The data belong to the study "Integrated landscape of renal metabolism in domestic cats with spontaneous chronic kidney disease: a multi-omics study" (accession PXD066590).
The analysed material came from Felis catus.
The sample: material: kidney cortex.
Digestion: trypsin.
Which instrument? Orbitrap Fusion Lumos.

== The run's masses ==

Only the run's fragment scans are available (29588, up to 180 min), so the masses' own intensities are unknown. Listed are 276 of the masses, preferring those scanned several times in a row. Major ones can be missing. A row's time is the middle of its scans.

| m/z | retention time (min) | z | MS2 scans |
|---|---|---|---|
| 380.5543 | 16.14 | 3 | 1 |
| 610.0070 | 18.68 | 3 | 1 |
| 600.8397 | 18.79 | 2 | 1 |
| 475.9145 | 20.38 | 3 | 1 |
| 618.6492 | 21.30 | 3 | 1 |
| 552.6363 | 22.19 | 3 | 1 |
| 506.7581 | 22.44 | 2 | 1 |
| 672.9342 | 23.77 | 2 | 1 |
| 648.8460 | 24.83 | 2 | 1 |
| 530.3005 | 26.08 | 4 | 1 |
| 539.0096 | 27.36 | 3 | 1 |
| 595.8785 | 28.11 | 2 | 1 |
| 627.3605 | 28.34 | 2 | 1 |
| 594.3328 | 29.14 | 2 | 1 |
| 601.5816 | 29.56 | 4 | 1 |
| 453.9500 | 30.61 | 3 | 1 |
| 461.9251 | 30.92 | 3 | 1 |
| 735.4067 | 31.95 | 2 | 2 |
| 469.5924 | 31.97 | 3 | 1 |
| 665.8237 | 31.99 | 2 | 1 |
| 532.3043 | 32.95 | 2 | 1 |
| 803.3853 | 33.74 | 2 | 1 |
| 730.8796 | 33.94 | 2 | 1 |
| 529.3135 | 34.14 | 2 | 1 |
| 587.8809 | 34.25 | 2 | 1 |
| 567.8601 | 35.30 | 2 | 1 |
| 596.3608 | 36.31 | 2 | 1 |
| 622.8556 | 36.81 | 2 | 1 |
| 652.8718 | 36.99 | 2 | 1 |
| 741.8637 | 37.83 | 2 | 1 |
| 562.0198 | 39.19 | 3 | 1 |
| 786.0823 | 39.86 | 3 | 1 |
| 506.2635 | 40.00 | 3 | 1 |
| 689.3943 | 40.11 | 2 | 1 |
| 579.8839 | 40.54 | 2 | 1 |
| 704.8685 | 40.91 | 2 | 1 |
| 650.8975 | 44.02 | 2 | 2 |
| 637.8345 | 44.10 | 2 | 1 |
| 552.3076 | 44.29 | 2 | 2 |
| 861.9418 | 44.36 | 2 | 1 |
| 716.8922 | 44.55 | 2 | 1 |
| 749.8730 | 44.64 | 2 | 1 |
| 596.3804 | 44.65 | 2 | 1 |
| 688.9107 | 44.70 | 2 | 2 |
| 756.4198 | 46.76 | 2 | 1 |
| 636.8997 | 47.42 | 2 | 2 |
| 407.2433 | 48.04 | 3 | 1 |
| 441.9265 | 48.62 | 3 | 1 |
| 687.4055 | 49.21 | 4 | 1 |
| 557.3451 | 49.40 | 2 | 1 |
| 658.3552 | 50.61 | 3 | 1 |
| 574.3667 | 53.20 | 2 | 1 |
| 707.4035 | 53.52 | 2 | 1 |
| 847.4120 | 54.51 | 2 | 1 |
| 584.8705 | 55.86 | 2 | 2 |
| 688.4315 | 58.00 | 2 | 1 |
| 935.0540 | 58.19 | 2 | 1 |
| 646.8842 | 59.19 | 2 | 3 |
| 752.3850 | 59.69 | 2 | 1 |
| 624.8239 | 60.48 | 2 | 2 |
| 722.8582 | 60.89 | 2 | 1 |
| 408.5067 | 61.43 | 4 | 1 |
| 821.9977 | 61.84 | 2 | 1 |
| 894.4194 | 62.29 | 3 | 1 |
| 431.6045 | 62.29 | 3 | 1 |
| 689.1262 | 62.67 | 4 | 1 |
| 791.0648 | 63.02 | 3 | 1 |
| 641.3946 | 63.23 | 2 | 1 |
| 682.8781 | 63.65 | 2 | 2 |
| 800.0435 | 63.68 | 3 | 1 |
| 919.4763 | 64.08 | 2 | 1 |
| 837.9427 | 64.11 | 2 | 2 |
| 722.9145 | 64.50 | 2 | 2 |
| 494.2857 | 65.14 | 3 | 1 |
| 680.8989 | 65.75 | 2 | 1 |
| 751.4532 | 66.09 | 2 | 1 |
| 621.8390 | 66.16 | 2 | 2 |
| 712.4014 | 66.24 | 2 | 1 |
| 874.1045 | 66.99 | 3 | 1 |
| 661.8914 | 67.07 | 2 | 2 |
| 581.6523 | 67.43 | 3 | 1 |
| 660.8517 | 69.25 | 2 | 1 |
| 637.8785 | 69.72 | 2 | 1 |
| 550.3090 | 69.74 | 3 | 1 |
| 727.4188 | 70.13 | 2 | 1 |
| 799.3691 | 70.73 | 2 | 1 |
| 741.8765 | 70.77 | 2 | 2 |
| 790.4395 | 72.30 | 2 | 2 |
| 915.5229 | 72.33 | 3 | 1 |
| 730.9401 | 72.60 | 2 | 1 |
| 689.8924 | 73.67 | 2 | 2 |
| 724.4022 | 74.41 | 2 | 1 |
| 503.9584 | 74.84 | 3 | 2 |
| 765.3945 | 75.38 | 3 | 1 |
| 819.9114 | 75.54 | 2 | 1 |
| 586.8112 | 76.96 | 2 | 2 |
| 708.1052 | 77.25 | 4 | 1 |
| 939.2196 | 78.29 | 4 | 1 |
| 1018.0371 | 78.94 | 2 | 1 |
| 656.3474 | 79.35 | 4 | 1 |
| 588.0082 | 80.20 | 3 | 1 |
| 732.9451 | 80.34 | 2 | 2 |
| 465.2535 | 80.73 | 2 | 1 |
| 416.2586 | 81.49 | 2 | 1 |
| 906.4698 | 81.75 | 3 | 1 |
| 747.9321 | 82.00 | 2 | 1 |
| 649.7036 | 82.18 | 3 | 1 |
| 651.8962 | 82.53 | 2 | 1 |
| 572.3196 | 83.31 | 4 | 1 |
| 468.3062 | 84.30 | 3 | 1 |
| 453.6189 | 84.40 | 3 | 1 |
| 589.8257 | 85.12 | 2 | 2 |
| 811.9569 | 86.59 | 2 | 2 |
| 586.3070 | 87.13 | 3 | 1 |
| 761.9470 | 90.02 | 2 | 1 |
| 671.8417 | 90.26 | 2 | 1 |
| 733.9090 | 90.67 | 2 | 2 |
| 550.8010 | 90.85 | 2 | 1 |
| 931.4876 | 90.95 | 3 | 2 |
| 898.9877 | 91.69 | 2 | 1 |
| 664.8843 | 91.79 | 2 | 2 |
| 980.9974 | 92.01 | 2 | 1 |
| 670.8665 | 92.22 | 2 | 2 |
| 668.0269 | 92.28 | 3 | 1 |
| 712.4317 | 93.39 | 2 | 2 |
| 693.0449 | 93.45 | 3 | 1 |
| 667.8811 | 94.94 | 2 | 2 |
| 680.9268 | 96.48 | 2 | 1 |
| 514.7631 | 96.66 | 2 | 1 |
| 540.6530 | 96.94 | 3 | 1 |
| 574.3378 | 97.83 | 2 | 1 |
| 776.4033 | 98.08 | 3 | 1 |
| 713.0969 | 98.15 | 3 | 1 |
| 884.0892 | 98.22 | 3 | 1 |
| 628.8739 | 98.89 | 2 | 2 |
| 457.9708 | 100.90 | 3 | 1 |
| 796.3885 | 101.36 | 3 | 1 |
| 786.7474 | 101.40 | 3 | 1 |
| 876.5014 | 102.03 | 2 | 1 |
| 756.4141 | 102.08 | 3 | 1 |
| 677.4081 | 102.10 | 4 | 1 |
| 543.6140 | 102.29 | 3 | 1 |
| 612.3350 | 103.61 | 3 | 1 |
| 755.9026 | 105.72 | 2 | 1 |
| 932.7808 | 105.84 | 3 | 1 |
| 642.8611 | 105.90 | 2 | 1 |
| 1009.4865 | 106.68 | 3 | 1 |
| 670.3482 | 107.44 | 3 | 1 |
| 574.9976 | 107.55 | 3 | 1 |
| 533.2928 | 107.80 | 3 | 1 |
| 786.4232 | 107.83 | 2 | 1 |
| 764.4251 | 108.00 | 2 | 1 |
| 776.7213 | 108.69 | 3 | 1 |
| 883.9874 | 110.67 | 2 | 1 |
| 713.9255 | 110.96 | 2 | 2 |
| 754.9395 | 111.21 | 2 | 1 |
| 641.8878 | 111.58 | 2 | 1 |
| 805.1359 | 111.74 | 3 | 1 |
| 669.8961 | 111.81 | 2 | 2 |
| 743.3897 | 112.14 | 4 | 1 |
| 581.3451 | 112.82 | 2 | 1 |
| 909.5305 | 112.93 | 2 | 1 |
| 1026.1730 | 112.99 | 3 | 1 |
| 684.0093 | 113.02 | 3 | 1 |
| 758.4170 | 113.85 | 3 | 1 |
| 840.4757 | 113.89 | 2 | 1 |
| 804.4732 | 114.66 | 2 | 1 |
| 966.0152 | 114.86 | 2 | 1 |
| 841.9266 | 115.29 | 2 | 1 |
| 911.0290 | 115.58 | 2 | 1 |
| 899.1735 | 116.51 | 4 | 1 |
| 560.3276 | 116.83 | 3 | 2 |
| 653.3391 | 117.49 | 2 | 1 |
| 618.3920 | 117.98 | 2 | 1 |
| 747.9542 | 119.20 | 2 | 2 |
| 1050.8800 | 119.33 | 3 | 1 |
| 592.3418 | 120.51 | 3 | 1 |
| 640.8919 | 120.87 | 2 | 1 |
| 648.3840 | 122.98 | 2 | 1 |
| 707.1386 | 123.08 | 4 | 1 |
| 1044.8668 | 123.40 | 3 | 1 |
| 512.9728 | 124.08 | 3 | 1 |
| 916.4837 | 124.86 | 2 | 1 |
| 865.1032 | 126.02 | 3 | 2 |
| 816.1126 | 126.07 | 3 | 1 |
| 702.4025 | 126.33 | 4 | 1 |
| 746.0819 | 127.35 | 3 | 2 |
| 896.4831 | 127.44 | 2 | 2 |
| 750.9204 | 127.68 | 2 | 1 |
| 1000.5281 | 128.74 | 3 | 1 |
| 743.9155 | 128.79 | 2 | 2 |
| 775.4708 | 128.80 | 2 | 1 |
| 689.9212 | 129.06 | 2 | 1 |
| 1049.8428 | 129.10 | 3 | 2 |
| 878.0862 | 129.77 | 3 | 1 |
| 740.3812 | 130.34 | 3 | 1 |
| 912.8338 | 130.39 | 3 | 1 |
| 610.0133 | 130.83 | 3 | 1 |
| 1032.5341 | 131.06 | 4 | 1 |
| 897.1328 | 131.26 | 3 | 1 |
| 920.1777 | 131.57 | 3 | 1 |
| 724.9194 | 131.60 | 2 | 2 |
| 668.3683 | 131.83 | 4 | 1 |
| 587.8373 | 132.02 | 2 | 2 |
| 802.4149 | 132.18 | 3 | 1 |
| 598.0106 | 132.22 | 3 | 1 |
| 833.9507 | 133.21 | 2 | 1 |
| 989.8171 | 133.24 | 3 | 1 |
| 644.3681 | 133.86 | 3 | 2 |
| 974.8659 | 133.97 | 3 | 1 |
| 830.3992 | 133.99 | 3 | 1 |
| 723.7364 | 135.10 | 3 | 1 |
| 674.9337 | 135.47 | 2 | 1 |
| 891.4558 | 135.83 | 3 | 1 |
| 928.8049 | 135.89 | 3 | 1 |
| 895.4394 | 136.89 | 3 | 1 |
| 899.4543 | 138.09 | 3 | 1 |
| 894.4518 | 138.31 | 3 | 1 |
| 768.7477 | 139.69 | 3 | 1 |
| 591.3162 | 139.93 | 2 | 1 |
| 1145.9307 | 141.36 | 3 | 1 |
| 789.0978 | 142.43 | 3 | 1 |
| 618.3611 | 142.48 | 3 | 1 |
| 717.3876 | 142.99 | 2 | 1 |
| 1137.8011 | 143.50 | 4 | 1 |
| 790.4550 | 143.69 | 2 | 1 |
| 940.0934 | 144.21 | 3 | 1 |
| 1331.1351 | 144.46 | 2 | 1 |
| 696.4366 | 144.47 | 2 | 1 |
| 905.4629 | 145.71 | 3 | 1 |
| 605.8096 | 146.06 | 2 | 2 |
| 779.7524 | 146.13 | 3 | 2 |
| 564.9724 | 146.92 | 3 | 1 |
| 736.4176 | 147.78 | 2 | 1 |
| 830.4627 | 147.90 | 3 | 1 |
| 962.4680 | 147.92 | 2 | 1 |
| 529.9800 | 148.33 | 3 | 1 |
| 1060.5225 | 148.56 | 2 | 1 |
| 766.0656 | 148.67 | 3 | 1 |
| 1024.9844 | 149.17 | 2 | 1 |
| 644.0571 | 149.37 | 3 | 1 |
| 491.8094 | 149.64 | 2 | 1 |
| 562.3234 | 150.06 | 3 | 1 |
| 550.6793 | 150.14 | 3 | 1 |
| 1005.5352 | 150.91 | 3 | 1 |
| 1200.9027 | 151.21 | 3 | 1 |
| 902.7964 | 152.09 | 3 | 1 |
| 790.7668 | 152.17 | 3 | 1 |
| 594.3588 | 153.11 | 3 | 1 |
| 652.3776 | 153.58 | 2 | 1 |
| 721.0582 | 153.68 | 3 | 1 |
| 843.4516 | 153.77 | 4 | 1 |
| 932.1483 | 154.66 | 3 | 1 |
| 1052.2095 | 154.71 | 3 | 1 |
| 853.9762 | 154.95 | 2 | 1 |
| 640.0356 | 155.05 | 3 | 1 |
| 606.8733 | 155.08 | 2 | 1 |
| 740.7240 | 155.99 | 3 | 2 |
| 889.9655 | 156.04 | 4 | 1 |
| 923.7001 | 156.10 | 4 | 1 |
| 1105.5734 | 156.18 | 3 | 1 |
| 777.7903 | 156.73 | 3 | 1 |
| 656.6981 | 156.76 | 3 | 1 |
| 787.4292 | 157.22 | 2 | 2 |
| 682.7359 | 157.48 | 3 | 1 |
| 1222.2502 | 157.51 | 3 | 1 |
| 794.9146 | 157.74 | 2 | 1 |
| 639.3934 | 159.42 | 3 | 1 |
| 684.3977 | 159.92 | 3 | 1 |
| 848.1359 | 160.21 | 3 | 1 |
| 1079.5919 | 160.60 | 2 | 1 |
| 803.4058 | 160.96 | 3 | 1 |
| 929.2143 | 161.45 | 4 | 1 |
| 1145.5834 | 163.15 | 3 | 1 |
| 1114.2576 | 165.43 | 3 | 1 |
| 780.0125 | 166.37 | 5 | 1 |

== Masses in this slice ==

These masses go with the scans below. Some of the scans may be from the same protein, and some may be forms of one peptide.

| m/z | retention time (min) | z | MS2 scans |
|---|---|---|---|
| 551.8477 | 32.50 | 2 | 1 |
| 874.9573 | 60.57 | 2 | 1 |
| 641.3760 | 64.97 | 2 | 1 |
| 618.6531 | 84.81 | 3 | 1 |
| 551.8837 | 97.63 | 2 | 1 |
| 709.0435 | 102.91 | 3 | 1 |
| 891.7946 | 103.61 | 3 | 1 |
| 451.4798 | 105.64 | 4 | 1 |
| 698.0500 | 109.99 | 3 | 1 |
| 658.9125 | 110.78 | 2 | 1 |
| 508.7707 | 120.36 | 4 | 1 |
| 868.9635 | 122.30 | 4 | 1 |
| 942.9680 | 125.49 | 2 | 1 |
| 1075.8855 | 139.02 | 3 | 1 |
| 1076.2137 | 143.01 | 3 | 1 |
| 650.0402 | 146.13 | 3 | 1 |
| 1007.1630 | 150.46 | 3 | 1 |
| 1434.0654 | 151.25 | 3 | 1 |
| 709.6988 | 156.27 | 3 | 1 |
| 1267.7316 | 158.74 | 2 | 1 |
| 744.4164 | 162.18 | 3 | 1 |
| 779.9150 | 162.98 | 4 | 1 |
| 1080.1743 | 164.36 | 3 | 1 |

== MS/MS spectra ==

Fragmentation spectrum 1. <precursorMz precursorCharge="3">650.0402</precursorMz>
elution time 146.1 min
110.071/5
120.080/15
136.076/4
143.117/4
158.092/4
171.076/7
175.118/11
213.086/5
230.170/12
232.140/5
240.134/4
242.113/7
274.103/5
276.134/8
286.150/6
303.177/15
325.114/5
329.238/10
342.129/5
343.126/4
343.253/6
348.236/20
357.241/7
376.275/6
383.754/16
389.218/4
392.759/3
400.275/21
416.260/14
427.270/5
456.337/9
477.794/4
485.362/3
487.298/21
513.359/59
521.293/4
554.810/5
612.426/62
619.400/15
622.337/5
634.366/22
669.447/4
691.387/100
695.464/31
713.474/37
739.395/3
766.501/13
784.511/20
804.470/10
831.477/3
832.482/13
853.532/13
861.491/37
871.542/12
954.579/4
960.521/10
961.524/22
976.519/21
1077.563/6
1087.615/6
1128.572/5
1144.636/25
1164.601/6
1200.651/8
Peptide candidates:
- [+229.1629]-VALVTASTDGIGFAIAGR, probability 99%
Ion assignments: 175.12 [y1], 232.14 [y2], 303.18 [y3], 416.26 [y4], 487.30 [y5], 634.37 [y6], 691.39 [y7], 804.47 [y8], 861.49 [y9], 976.52 [y10], 1077.56 [y11], 1164.60 [y12], 329.24 [b1], 400.28 [b2], 513.36 [b3], 612.43 [b4], 713.47 [b5], 784.51 [b6], 871.54 [b7], 1087.62 [b9], 1144.64 [b10], 158.09 [y1-NH3], 286.15 [y3-NH3], 695.46 [b5-H2O], 766.50 [b6-H2O], 853.53 [b7-H2O], 954.58 [b8-H2O], 485.36 [a3], 274.10 [internal-TDG], 276.13 [internal-GFA], 389.22 [internal-IGFA], 120.08 [imm. F], 230.17 [intact tag]

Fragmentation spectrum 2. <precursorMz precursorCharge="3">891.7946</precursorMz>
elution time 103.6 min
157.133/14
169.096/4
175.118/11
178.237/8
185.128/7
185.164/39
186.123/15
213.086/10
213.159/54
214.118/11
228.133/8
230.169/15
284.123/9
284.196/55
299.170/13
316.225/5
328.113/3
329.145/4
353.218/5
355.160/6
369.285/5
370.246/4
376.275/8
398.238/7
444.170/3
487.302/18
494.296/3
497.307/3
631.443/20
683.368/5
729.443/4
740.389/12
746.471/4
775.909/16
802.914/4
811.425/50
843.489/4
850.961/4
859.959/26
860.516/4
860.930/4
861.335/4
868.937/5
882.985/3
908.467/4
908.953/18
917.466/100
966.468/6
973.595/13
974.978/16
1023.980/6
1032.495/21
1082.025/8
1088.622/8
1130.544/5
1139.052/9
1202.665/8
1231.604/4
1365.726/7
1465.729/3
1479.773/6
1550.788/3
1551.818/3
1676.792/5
Peptide candidates:
- VIAINVDDPDAANYNDINDVK[+229.1629]R, probability 99%
Ion assignments: 175.12 [y1], 631.44 [y3], 316.23 [y3(2+)], 746.47 [y4], 860.52 [y5], 973.60 [y6], 487.30 [y6(2+)], 1088.62 [y7], 1202.67 [y8], 1365.73 [y9], 683.37 [y9(2+)], 1479.77 [y10], 740.39 [y10(2+)], 775.91 [y11(2+)], 811.43 [y12(2+)], 868.94 [y13(2+)], 917.47 [y14(2+)], 974.98 [y15(2+)], 1032.50 [y16(2+)], 1082.03 [y17(2+)], 1139.05 [y18(2+)], 213.16 [b2], 284.20 [b3], 729.44 [y4-NH3], 843.49 [y5-NH3], 802.91 [y12-NH3(2+)], 908.47 [y14-H2O(2+)], 908.95 [y14-NH3(2+)], 966.47 [y15-NH3(2+)], 1023.98 [y16-NH3(2+)], 1130.54 [y18-NH3(2+)], 494.30 [b5-NH3], 185.16 [a2], 157.13 [internal-IA-CO], 185.13 [internal-IA], 186.12 [internal-NV-CO], 213.09 [internal-DP], 214.12 [internal-NV], 228.13 [internal-IN], 284.12 [internal-PDA], 299.17 [internal-AIN], 328.11 [internal-DDP], 329.15 [internal-NVD], 355.16 [internal-PDAA], 398.24 [internal-AINV], 444.17 [internal-NVDD], 230.17 [intact tag]

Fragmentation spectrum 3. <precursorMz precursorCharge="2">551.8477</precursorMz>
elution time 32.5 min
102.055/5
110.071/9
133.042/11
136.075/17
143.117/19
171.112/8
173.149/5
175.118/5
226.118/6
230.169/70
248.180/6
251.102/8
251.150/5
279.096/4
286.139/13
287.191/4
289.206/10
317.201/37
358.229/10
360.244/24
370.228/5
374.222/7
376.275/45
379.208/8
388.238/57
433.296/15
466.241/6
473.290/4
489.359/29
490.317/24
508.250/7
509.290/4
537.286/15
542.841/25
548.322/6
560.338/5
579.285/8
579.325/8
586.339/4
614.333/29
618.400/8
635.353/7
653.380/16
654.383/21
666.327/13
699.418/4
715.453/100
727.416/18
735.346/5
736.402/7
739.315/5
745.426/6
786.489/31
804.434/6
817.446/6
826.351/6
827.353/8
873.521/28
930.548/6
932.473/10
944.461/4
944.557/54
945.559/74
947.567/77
Peptide candidates: no confident match

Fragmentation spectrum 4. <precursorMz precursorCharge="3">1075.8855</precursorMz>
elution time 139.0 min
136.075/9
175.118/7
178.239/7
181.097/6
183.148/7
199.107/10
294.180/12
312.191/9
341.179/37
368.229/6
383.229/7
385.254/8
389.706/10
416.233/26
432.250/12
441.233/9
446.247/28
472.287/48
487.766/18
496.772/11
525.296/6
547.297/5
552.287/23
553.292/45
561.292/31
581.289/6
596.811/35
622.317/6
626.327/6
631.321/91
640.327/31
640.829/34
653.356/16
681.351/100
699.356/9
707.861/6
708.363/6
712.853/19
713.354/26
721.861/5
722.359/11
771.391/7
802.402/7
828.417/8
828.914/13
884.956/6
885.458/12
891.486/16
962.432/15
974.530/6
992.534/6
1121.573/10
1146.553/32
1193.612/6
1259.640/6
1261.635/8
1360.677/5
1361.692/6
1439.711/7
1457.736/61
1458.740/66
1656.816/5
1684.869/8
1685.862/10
Peptide candidates:
- [+229.1629]-ADHQPLTEASYVNLPTIALC[+57.0215]NTDSPLR, probability 99%
Ion assignments: 175.12 [y1], 385.25 [y3], 472.29 [y4], 802.40 [y7], 962.43 [y8], 1146.55 [y10], 1259.64 [y11], 1360.68 [y12], 1457.74 [y13], 1684.87 [y15], 416.23 [b2], 553.29 [b3], 681.35 [b4], 341.18 [b4(2+)], 389.71 [b5(2+)], 891.49 [b6], 446.25 [b6(2+)], 992.53 [b7], 496.77 [b7(2+)], 1121.57 [b8], 561.29 [b8(2+)], 596.81 [b9(2+)], 640.33 [b10(2+)], 721.86 [b11(2+)], 771.39 [b12(2+)], 828.42 [b13(2+)], 884.96 [b14(2+)], 368.23 [y3-NH3], 974.53 [b7-H2O], 487.77 [b7-H2O(2+)], 552.29 [b8-H2O(2+)], 1261.64 [b10-H2O], 631.32 [b10-H2O(2+)], 712.85 [b11-H2O(2+)], 525.30 [a3], 653.36 [a4], 181.10 [internal-PT-H2O], 199.11 [internal-PT], 294.18 [internal-PLT-H2O], 312.19 [internal-PLT], 383.23 [internal-PTIA], 441.23 [internal-PLTE], 136.08 [imm. Y], 640.83 [b10(2+)+i], 713.35 [b11-H2O(2+)+i], 828.91 [b13(2+)+i], 885.46 [b14(2+)+i], 1458.74 [y13+i], 1685.86 [y15+i]

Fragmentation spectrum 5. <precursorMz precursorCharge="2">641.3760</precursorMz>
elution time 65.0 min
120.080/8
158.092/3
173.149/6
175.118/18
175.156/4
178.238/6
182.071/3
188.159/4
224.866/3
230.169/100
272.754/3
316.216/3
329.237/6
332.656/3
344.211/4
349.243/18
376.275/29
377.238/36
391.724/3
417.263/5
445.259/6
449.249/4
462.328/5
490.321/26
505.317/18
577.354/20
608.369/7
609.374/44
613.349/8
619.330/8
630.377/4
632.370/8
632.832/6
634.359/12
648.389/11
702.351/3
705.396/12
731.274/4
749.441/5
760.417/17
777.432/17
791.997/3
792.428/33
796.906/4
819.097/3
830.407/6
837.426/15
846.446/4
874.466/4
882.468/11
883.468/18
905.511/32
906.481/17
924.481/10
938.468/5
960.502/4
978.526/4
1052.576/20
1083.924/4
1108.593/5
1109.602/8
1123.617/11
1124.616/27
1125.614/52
Peptide candidates:
- [+229.1629]-YLAAEEK[+229.1629], probability 55%
Ion assignments: 376.28 [y1], 505.32 [y2], 634.36 [y3], 705.40 [y4], 445.26 [y6(2+)], 577.35 [b3], 648.39 [b4], 777.43 [b5], 906.48 [b6], 630.38 [b4-H2O], 749.44 [a5], 632.37 [precursor-H2O(2+)], 230.17 [intact tag]

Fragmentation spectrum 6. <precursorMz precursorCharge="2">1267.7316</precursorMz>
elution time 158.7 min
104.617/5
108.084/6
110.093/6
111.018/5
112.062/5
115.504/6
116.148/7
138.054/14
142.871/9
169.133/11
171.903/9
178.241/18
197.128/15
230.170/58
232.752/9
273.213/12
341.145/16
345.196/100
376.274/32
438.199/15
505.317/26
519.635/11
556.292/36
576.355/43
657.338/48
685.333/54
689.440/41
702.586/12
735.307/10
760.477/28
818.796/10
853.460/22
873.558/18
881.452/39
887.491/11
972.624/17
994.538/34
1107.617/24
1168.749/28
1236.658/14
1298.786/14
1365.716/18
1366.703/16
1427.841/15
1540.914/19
Peptide candidates:
- [+229.1629]-DPNEPVLLEEPVVLALAEK[+229.1629] via the M+1 peak, probability 99%
Ion assignments: 376.27 [y1], 505.32 [y2], 576.36 [y3], 689.44 [y4], 760.48 [y5], 873.56 [y6], 972.62 [y7], 1168.75 [y9], 345.20 [b1], 556.29 [b3], 685.33 [b4], 881.45 [b6], 994.54 [b7], 1107.62 [b8], 1236.66 [b9], 1365.72 [b10], 657.34 [a4], 853.46 [a6], 169.13 [internal-PV-CO], 197.13 [internal-PV], 341.15 [internal-PNE], 438.20 [internal-PNEP], 230.17 [intact tag]

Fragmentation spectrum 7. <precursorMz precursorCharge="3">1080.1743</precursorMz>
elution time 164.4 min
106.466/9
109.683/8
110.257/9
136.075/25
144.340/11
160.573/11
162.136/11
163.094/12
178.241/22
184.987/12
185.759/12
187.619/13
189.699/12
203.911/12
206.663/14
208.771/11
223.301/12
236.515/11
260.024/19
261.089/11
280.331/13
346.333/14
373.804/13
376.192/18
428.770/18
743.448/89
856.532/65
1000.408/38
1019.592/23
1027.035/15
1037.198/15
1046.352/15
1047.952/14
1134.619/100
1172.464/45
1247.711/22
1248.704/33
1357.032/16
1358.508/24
Peptide candidates:
- [+229.1629]-LLASEIYDILQSSSMADGDSYNEMNSR, probability 90%
Ion assignments: 376.19 [y3], 1000.41 [y8], 1172.46 [y10], 1358.51 [y12], 743.45 [b5], 856.53 [b6], 1019.59 [b7], 1134.62 [b8], 1247.71 [b9], 261.09 [internal-EM], 136.08 [imm. Y], 1248.70 [b9+i]

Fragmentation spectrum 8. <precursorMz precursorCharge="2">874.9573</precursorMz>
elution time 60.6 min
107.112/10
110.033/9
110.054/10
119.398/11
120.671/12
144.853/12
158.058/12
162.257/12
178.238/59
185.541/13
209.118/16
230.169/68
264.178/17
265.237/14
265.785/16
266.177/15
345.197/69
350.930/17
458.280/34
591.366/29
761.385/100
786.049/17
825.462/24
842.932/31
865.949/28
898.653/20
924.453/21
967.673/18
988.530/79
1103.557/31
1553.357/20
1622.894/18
Peptide candidates:
- [+229.1629]-DISTN[+0.9840]YYASQK[+229.1629], probability 99%
Ion assignments: 591.37 [y3], 825.46 [y5], 988.53 [y6], 1103.56 [y7], 345.20 [b1], 458.28 [b2], 761.39 [b5], 924.45 [b6], 865.95 [precursor-H2O(2+)], 230.17 [intact tag]

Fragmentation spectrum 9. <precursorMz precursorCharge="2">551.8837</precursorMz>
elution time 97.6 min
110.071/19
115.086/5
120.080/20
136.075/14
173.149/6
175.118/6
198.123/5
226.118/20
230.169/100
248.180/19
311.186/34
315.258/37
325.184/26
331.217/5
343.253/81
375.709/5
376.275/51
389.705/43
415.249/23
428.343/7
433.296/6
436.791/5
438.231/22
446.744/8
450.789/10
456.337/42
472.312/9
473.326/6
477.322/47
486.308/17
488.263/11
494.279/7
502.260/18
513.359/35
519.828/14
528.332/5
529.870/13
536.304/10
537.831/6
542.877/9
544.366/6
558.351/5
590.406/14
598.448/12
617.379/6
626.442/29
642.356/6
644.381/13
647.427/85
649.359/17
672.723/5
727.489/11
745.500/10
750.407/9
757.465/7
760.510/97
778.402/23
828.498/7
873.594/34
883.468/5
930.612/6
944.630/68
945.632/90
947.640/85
Peptide candidates: none found

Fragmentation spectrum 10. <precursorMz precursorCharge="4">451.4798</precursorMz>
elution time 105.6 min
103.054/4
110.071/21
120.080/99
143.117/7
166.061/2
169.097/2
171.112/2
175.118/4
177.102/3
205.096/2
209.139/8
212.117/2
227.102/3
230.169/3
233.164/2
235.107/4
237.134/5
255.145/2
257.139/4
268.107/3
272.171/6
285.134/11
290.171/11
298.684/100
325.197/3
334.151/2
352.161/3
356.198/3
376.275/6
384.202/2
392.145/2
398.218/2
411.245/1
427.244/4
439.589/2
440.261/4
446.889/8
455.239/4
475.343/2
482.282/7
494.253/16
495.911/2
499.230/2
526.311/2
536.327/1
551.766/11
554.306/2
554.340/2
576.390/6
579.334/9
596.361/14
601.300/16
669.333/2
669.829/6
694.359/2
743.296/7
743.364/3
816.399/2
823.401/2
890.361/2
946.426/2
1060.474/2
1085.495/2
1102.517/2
Peptide candidates:
- FGLFHVDFEDPARPR, probability 99%
Ion assignments: 175.12 [y1], 272.17 [y2], 596.36 [y5], 298.68 [y5(2+)], 356.20 [y6(2+)], 494.25 [y8(2+)], 1102.52 [y9], 551.77 [y9(2+)], 601.30 [y10(2+)], 669.83 [y11(2+)], 446.89 [y11(3+)], 743.36 [y12(2+)], 495.91 [y12(3+)], 205.10 [b2], 816.40 [b7], 255.15 [y2-NH3], 411.25 [y3-NH3], 482.28 [y4-NH3], 579.33 [y5-NH3], 290.17 [y5-NH3(2+)], 694.36 [y6-NH3], 823.40 [y7-NH3], 1085.50 [y9-NH3], 177.10 [a2], 143.12 [internal-GL-CO], 169.10 [internal-PA], 171.11 [internal-GL], 209.14 [internal-HV-CO], 237.13 [internal-HV], 257.14 [internal-FH-CO], 285.13 [internal-FH], 325.20 [internal-PAR], 352.16 [internal-HVD], 384.20 [internal-FHV], 392.15 [internal-DFE], 398.22 [internal-LFH], 455.24 [internal-GLFH], 499.23 [internal-FHVD], 110.07 [imm. H], 120.08 [imm. F]

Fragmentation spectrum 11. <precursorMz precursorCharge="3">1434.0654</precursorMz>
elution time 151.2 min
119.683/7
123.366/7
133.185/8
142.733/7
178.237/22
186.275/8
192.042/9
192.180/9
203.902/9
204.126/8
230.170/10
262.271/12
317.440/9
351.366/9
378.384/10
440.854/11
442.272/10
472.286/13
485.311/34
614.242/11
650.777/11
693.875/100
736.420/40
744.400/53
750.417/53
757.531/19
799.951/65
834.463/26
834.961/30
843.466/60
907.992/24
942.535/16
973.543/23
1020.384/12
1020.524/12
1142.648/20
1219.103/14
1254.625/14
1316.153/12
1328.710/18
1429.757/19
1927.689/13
Peptide candidates:
- [+229.1629]-IGK[+229.1629]PDEC[+57.0215]AGIVSFLC[+57.0215]SEDASYITGETVVVGGGTPSRL, probability 90%
Ion assignments: 472.29 [y4], 744.40 [y8], 843.47 [y9], 942.54 [y10], 1142.65 [y12], 1328.71 [y14], 1429.76 [y15], 757.53 [b3], 485.31 [b5(2+)], 693.88 [b9(2+)], 750.42 [b10(2+)], 799.95 [b11(2+)], 973.54 [b14(2+)], 1219.10 [b18(2+)], 1254.63 [b19(2+)], 834.46 [b12-H2O(2+)], 907.99 [b13-H2O(2+)], 230.17 [intact tag], 834.96 [b12-H2O(2+)+i]

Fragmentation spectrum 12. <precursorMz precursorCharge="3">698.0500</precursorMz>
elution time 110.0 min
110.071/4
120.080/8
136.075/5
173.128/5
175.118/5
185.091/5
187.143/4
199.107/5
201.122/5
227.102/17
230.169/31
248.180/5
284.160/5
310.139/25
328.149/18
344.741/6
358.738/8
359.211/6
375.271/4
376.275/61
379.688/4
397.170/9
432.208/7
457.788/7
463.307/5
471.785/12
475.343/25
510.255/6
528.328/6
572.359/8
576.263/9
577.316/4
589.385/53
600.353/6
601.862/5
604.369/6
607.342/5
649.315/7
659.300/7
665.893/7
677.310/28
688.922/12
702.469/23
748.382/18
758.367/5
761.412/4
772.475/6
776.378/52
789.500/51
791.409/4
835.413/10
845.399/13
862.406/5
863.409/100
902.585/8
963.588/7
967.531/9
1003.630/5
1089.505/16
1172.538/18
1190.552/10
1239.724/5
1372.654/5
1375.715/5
Peptide candidates:
- [+229.1629]-EGC[+57.0215]TVSPETISLNVK[+229.1629], probability 99%
Ion assignments: 376.28 [y1], 475.34 [y2], 589.39 [y3], 702.47 [y4], 789.50 [y5], 902.59 [y6], 1003.63 [y7], 359.21 [b1], 576.26 [b3], 677.31 [b4], 776.38 [b5], 863.41 [b6], 1089.51 [b8], 1190.55 [b9], 572.36 [y3-NH3], 772.48 [y5-NH3], 659.30 [b4-H2O], 758.37 [b5-H2O], 845.40 [b6-H2O], 1172.54 [b9-H2O], 1372.65 [b11-H2O], 649.32 [a4], 748.38 [a5], 835.41 [a6], 173.13 [internal-TV-CO], 185.09 [internal-SP], 199.11 [internal-PE-CO], 201.12 [internal-TV], 227.10 [internal-PE], 284.16 [internal-VSP], 310.14 [internal-PET-H2O], 328.15 [internal-PET], 230.17 [intact tag]

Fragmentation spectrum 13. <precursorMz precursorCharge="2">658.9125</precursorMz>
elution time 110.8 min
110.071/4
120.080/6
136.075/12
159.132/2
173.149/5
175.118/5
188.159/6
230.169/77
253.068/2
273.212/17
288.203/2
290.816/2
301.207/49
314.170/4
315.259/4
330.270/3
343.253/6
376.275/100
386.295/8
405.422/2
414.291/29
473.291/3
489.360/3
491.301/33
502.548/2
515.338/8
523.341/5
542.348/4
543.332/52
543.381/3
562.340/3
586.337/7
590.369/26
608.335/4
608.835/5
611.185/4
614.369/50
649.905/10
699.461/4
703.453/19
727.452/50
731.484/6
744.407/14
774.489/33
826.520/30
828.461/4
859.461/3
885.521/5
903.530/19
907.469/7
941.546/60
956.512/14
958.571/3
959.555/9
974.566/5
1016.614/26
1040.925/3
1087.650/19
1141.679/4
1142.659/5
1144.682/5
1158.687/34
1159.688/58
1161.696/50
Peptide candidates:
- [+229.1629]-ALEALVDK[+229.1629], probability 99%
Ion assignments: 376.28 [y1], 491.30 [y2], 590.37 [y3], 703.45 [y4], 774.49 [y5], 903.53 [y6], 1016.61 [y7], 301.21 [b1], 414.29 [b2], 543.33 [b3], 614.37 [b4], 727.45 [b5], 826.52 [b6], 941.55 [b7], 473.29 [y2-H2O], 885.52 [y6-H2O], 273.21 [a1], 386.30 [a2], 515.34 [a3], 699.46 [a5], 649.91 [precursor-H2O(2+)], 314.17 [internal-LEA], 230.17 [intact tag]

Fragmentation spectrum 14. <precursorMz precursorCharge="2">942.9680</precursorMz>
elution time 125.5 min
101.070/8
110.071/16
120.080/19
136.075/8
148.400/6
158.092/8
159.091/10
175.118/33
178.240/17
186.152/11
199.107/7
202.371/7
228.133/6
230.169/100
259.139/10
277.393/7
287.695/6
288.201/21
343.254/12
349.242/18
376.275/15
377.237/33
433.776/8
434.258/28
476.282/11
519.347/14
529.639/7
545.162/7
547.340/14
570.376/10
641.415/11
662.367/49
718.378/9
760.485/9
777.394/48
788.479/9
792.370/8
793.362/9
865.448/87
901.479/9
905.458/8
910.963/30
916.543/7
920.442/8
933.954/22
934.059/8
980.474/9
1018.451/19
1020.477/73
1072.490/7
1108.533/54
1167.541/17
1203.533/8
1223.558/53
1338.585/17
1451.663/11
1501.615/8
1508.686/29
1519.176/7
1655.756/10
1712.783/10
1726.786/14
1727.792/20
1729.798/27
Peptide candidates:
- [+229.1629]-FGIDDQDFQNSLTR, probability 99%
Ion assignments: 175.12 [y1], 476.28 [y4], 718.38 [y6], 865.45 [y7], 980.47 [y8], 1108.53 [y9], 1223.56 [y10], 1338.59 [y11], 1451.66 [y12], 1508.69 [y13], 377.24 [b1], 434.26 [b2], 547.34 [b3], 662.37 [b4], 777.39 [b5], 905.46 [b6], 1020.48 [b7], 1167.54 [b8], 158.09 [y1-NH3], 259.14 [y2-NH3], 349.24 [a1], 519.35 [a3], 933.95 [precursor-H2O(2+)], 101.07 [imm. Q], 120.08 [imm. F], 230.17 [intact tag]

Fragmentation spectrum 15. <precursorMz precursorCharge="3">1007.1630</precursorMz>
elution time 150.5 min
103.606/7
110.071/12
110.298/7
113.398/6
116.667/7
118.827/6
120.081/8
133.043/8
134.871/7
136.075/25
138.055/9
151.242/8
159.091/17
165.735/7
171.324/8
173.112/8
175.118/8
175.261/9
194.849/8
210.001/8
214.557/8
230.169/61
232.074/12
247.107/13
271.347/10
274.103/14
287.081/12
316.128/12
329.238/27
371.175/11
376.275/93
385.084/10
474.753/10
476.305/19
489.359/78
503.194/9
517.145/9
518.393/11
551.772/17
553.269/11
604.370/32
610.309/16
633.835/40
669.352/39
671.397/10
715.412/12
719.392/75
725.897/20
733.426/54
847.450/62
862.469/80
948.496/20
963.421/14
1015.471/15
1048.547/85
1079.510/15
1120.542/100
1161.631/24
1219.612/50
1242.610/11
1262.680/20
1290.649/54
Peptide candidates:
- [+229.1629]-VFQN[+0.9840]QTGDVAC[+57.0215]GSYTLWEEDLK[+229.1629], probability 98%
Ion assignments: 376.28 [y1], 489.36 [y2], 733.43 [y4], 862.47 [y5], 1048.55 [y6], 1161.63 [y7], 1262.68 [y8], 329.24 [b1], 476.31 [b2], 604.37 [b3], 719.39 [b4], 847.45 [b5], 948.50 [b6], 1120.54 [b8], 1219.61 [b9], 1290.65 [b10], 715.41 [y4-H2O], 232.07 [internal-AC[+57.0215]], 274.10 [internal-TGD], 316.13 [internal-WE], 120.08 [imm. F], 133.04 [imm. C(cam)], 136.08 [imm. Y], 159.09 [imm. W], 230.17 [intact tag]

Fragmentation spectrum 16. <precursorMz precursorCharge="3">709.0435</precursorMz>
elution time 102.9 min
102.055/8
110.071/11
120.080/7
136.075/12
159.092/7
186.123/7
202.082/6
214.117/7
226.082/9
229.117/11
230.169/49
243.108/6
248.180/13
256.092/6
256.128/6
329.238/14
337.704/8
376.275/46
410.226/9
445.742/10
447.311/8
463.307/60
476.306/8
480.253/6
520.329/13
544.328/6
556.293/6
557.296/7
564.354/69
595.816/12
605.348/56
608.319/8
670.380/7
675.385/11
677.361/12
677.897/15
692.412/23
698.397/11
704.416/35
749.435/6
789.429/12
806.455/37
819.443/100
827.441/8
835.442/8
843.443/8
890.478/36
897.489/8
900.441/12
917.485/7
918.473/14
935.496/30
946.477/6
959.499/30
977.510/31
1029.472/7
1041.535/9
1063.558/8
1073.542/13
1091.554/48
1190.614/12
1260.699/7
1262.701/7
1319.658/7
Peptide candidates:
- [+229.1629]-VFEVDASNVENQTSK[+229.1629], probability 99%
Ion assignments: 376.28 [y1], 463.31 [y2], 564.35 [y3], 692.41 [y4], 806.46 [y5], 935.50 [y6], 329.24 [b1], 476.31 [b2], 605.35 [b3], 704.42 [b4], 819.44 [b5], 890.48 [b6], 977.51 [b7], 1091.55 [b8], 1190.61 [b9], 1319.66 [b10], 675.39 [y4-NH3], 337.70 [y4-H2O(2+)], 789.43 [y5-NH3], 917.49 [y6-H2O], 918.47 [y6-NH3], 959.50 [b7-H2O], 1073.54 [b8-H2O], 1063.56 [a8], 186.12 [internal-NV-CO], 202.08 [internal-SN], 214.12 [internal-NV], 229.12 [internal-EV], 243.11 [internal-NQ], 102.06 [imm. E], 120.08 [imm. F], 230.17 [intact tag]

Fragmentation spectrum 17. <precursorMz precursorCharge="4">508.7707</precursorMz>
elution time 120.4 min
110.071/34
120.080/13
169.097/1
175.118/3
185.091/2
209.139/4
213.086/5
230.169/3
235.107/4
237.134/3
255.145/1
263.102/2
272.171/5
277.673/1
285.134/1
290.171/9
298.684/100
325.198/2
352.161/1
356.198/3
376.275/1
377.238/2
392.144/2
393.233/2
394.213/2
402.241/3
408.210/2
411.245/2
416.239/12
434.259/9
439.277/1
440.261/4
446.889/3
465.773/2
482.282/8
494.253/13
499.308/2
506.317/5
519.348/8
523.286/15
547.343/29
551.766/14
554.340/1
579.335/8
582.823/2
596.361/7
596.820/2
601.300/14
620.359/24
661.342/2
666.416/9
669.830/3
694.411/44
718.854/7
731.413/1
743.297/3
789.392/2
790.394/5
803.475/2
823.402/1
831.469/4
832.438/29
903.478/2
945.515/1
Compared with scan 10, the neutral mass is about 229.16 Da heavier. Shared peaks include scan 10's y5, y5(2+), y6(2+), y8(2+), y9(2+), y10(2+), y11(2+) and y11(3+). Shifted by that mass: scan 10's b2 to 434.26.
Peptide candidates:
- [+229.1629]-FGLFHVDFEDPARPR, probability 99%
Ion assignments: 175.12 [y1], 272.17 [y2], 499.31 [y4], 596.36 [y5], 298.68 [y5(2+)], 356.20 [y6(2+)], 494.25 [y8(2+)], 551.77 [y9(2+)], 601.30 [y10(2+)], 669.83 [y11(2+)], 446.89 [y11(3+)], 377.24 [b1], 434.26 [b2], 547.34 [b3], 694.41 [b4], 831.47 [b5], 416.24 [b5(2+)], 465.77 [b6(2+)], 523.29 [b7(2+)], 596.82 [b8(2+)], 661.34 [b9(2+)], 718.85 [b10(2+)], 255.15 [y2-NH3], 411.25 [y3-NH3], 482.28 [y4-NH3], 579.34 [y5-NH3], 290.17 [y5-NH3(2+)], 823.40 [y7-NH3], 519.35 [a3], 666.42 [a4], 803.48 [a5], 169.10 [internal-PA], 185.09 [internal-DP-CO], 209.14 [internal-HV-CO], 213.09 [internal-DP], 235.11 [internal-DF-CO], 237.13 [internal-HV], 263.10 [internal-DF], 285.13 [internal-FH], 325.20 [internal-PAR], 352.16 [internal-HVD], 392.14 [internal-DFE], 110.07 [imm. H], 120.08 [imm. F], 230.17 [intact tag]

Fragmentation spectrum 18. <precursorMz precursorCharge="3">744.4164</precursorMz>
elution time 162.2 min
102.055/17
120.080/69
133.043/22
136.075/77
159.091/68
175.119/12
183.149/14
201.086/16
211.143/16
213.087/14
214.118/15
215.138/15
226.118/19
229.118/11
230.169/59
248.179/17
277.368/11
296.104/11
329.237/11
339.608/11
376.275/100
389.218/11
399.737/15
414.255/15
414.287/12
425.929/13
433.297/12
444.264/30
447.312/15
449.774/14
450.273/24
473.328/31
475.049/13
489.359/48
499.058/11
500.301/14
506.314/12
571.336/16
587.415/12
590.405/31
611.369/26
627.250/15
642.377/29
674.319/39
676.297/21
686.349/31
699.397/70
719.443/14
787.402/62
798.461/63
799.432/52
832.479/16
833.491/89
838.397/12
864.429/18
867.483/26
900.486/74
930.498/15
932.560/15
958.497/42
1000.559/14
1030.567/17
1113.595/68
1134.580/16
Peptide candidates:
- [+229.1629]-VN[+0.9840]DDIIVNWVNETLK[+229.1629], probability 99%
Ion assignments: 376.28 [y1], 489.36 [y2], 590.41 [y3], 719.44 [y4], 833.49 [y5], 932.56 [y6], 329.24 [b1], 444.26 [b2], 674.32 [b4], 787.40 [b5], 900.49 [b6], 1113.60 [b8], 102.06 [imm. E], 159.09 [imm. W], 230.17 [intact tag]

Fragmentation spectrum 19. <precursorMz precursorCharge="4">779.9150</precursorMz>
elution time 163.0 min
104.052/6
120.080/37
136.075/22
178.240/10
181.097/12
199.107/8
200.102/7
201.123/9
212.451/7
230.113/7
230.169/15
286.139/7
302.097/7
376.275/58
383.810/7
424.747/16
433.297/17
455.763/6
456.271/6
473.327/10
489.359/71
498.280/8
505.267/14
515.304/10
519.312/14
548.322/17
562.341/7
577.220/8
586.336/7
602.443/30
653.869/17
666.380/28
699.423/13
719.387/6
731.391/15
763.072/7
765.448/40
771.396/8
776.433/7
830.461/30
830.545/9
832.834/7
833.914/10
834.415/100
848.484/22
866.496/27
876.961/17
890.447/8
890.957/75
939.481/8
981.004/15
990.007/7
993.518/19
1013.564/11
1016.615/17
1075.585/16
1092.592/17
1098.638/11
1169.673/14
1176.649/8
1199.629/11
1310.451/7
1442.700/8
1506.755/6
Peptide candidates:
- [+229.1629]-AFAFVTFADDQVAQSLC[+57.0215]GEDLIIK[+229.1629], probability 99%
Ion assignments: 376.28 [y1], 489.36 [y2], 602.44 [y3], 1016.62 [y7], 1176.65 [y8], 519.31 [b3], 666.38 [b4], 765.45 [b5], 866.50 [b6], 1013.56 [b7], 1199.63 [b9], 848.48 [b6-H2O], 302.10 [internal-ADD], 120.08 [imm. F], 230.17 [intact tag]

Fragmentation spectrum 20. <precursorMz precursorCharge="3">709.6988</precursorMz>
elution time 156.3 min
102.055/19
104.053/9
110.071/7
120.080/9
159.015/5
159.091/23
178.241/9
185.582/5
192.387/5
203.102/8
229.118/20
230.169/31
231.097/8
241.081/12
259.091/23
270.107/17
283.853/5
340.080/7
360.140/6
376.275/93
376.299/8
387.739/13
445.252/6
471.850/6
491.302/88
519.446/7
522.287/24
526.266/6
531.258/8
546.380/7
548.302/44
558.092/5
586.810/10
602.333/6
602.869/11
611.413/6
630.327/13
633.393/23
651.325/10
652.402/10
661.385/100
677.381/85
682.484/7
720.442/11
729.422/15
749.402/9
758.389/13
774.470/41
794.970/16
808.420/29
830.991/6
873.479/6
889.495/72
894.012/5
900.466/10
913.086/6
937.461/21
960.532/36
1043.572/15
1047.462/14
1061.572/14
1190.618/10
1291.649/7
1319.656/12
Peptide candidates:
- [+229.1629]-FGNILDATEEMWDK[+229.1629], probability 99%
Ion assignments: 376.28 [y1], 491.30 [y2], 677.38 [y3], 808.42 [y4], 937.46 [y5], 548.30 [b3], 661.39 [b4], 774.47 [b5], 889.50 [b6], 960.53 [b7], 1061.57 [b8], 1190.62 [b9], 1319.66 [b10], 1043.57 [b8-H2O], 633.39 [a4], 203.10 [internal-TE-CO], 229.12 [internal-LD], 231.10 [internal-TE], 241.08 [internal-EE-H2O], 259.09 [internal-EE], 360.14 [internal-TEE], 102.06 [imm. E], 104.05 [imm. M], 120.08 [imm. F], 159.09 [imm. W], 230.17 [intact tag]

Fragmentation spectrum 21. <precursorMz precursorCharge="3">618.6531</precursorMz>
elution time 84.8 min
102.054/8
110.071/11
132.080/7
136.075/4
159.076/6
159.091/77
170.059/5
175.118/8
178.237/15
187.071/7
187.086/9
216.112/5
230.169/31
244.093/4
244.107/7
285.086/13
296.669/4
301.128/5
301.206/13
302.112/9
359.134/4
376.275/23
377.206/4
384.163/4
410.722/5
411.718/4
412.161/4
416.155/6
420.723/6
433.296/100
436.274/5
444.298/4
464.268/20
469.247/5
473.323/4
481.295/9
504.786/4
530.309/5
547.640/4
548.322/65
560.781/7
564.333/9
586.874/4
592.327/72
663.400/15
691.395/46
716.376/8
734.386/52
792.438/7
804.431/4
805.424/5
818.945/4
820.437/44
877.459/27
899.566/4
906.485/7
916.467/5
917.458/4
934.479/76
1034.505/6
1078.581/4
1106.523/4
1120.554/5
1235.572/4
Peptide candidates:
- [+229.1629]-AYQVEGGWDADGK[+229.1629], probability 99%
Ion assignments: 376.28 [y1], 433.30 [y2], 548.32 [y3], 734.39 [y5], 1034.51 [y8], 301.21 [b1], 464.27 [b2], 592.33 [b3], 691.40 [b4], 820.44 [b5], 877.46 [b6], 934.48 [b7], 1120.55 [b8], 530.31 [y3-H2O], 716.38 [y5-H2O], 916.47 [b7-H2O], 917.46 [b7-NH3], 436.27 [a2], 564.33 [a3], 663.40 [a4], 792.44 [a5], 906.49 [a7], 159.08 [internal-EG-CO], 187.07 [internal-EG], 216.11 [internal-GW-CO], 244.09 [internal-EGG], 244.11 [internal-GW], 301.13 [internal-GGW], 302.11 [internal-WD], 359.13 [internal-GWD], 416.16 [internal-GGWD], 102.05 [imm. E], 136.08 [imm. Y], 159.09 [imm. W], 230.17 [intact tag]

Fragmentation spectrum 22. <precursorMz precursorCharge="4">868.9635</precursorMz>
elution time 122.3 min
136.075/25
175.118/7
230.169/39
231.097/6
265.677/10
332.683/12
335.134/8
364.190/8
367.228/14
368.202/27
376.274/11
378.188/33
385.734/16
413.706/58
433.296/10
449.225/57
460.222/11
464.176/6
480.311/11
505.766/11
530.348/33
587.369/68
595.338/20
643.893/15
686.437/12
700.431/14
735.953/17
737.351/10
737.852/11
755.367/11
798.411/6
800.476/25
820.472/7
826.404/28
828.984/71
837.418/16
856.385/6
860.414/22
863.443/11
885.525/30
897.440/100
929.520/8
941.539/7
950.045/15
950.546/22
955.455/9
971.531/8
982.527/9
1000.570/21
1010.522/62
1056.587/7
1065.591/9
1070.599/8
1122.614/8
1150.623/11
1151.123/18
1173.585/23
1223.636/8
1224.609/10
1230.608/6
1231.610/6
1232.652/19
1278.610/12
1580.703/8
Peptide candidates:
- [+229.1629]-HIDC[+57.0215]AAIYGNETEIGEALK[+229.1629]ENVGPGK[+229.1629], probability 99%
Ion assignments: 376.27 [y1], 433.30 [y2], 530.35 [y3], 265.68 [y3(2+)], 587.37 [y4], 686.44 [y5], 800.48 [y6], 929.52 [y7], 643.89 [y8(2+)], 700.43 [y9(2+)], 735.95 [y10(2+)], 828.98 [y12(2+)], 885.53 [y13(2+)], 950.05 [y14(2+)], 1000.57 [y15(2+)], 1150.62 [y18(2+)], 367.23 [b1], 480.31 [b2], 595.34 [b3], 755.37 [b4], 378.19 [b4(2+)], 826.40 [b5], 413.71 [b5(2+)], 897.44 [b6], 449.23 [b6(2+)], 1010.52 [b7], 505.77 [b7(2+)], 1173.59 [b8], 1230.61 [b9], 737.35 [b11(2+)], 820.47 [y12-NH3(2+)], 941.54 [y14-NH3(2+)], 1056.59 [y16-NH3(2+)], 1223.64 [y19-NH3(2+)], 798.41 [a5], 982.53 [a7], 231.10 [internal-ET], 335.13 [internal-YGN], 464.18 [internal-YGNE], 136.08 [imm. Y], 230.17 [intact tag], 737.85 [b11(2+)+i], 950.55 [y14(2+)+i], 1151.12 [y18(2+)+i], 1231.61 [b9+i]

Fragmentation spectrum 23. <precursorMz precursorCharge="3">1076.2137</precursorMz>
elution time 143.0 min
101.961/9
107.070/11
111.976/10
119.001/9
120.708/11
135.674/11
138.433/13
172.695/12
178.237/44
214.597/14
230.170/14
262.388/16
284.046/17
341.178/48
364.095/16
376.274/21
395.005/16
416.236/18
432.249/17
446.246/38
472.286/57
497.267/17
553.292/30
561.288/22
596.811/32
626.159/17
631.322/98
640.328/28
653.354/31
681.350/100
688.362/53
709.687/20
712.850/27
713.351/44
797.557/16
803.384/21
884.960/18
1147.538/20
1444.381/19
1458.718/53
Relative to scan 4, the neutral mass is about 0.98 Da heavier. Recurring here: scan 4's b4, b4(2+), b6(2+), b8(2+), b9(2+), b10(2+), b14(2+) and y4. Shifted by that mass: scan 4's y7 to 803.38, y10 to 1147.54, y13 to 1458.72.
Peptide candidates:
- [+229.1629]-ADHQPLTEASYVNLPTIALC[+57.0215]N[+0.9840]TDSPLR, probability 90%
Ion assignments: 472.29 [y4], 688.36 [y6], 803.38 [y7], 1147.54 [y10], 1458.72 [y13], 416.24 [b2], 553.29 [b3], 681.35 [b4], 341.18 [b4(2+)], 446.25 [b6(2+)], 561.29 [b8(2+)], 596.81 [b9(2+)], 640.33 [b10(2+)], 884.96 [b14(2+)], 631.32 [b10-H2O(2+)], 712.85 [b11-H2O(2+)], 713.35 [b11-NH3(2+)], 653.35 [a4], 230.17 [intact tag]

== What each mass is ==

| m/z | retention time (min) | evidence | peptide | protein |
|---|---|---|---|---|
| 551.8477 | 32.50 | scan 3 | not assigned | - |
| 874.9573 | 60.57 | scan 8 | [+229.1629]-DISTN[+0.9840]YYASQK[+229.1629] | HSP90B1 |
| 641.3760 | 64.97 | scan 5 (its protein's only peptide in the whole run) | [+229.1629]-YLAAEEK[+229.1629] (uncertain) | CEP120, if the peptide is right (rests on one peptide) |
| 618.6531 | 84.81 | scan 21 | [+229.1629]-AYQVEGGWDADGK[+229.1629] | GBA3 |
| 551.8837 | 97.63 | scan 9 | not assigned | - |
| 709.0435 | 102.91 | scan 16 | [+229.1629]-VFEVDASNVENQTSK[+229.1629] | LARS1 |
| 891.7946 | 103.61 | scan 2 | VIAINVDDPDAANYNDINDVK[+229.1629]R | PPA1 |
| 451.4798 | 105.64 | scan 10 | FGLFHVDFEDPARPR | GBA3 |
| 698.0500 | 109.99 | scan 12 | [+229.1629]-EGC[+57.0215]TVSPETISLNVK[+229.1629] | OPA1 |
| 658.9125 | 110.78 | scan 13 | [+229.1629]-ALEALVDK[+229.1629] | AKR1A1 |
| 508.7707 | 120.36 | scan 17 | [+229.1629]-FGLFHVDFEDPARPR | GBA3 |
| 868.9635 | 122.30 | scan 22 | [+229.1629]-HIDC[+57.0215]AAIYGNETEIGEALK[+229.1629]ENVGPGK[+229.1629] | AKR1A1 |
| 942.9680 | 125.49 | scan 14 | [+229.1629]-FGIDDQDFQNSLTR | PIP4K2A |
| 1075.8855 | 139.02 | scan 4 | [+229.1629]-ADHQPLTEASYVNLPTIALC[+57.0215]NTDSPLR | RPSA |
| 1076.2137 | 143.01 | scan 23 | [+229.1629]-ADHQPLTEASYVNLPTIALC[+57.0215]N[+0.9840]TDSPLR | RPSA |
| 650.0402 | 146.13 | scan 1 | [+229.1629]-VALVTASTDGIGFAIAGR | Dehydrogenase/reductase SDR family member 4 (A0ABI7ZW35) |
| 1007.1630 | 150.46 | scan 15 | [+229.1629]-VFQN[+0.9840]QTGDVAC[+57.0215]GSYTLWEEDLK[+229.1629] | GBA3 |
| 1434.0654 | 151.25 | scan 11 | [+229.1629]-IGK[+229.1629]PDEC[+57.0215]AGIVSFLC[+57.0215]SEDASYITGETVVVGGGTPSRL | a variant or close relative of Dehydrogenase/reductase SDR family member 4 (A0ABI7ZW35) |
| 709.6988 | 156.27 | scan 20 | [+229.1629]-FGNILDATEEMWDK[+229.1629] | Dehydrogenase/reductase SDR family member 4 (A0ABI7ZW35) |
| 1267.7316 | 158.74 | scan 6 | [+229.1629]-DPNEPVLLEEPVVLALAEK[+229.1629] via the M+1 peak | AKR1A1 |
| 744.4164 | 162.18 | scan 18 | [+229.1629]-VN[+0.9840]DDIIVNWVNETLK[+229.1629] | LCP1 |
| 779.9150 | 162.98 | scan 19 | [+229.1629]-AFAFVTFADDQVAQSLC[+57.0215]GEDLIIK[+229.1629] | TARDBP |
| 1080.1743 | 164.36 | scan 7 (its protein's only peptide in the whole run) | [+229.1629]-LLASEIYDILQSSSMADGDSYNEMNSR | ARMC1 (rests on one peptide) |

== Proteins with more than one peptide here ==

- Scans 1, 11 and 20: 3 peptides of Dehydrogenase/reductase SDR family member 4 (LOC101098145, A0ABI7ZW35) or of its close relatives.
- Scans 6, 13 and 22: 3 peptides of Aldo-keto reductase family 1 member A1 (AKR1A1, A0ABI8A0B5). These scans cover residues 43-68, 146-153 and 222-240 of its 325 residues.
- Scans 10, 15, 17 and 21: 3 peptides of Glucosylceramidase beta 3 (gene/pseudogene) (GBA3, A0ABI7ZGT9). These scans cover residues 15-27, 43-64 and 433-447 of its 469 residues.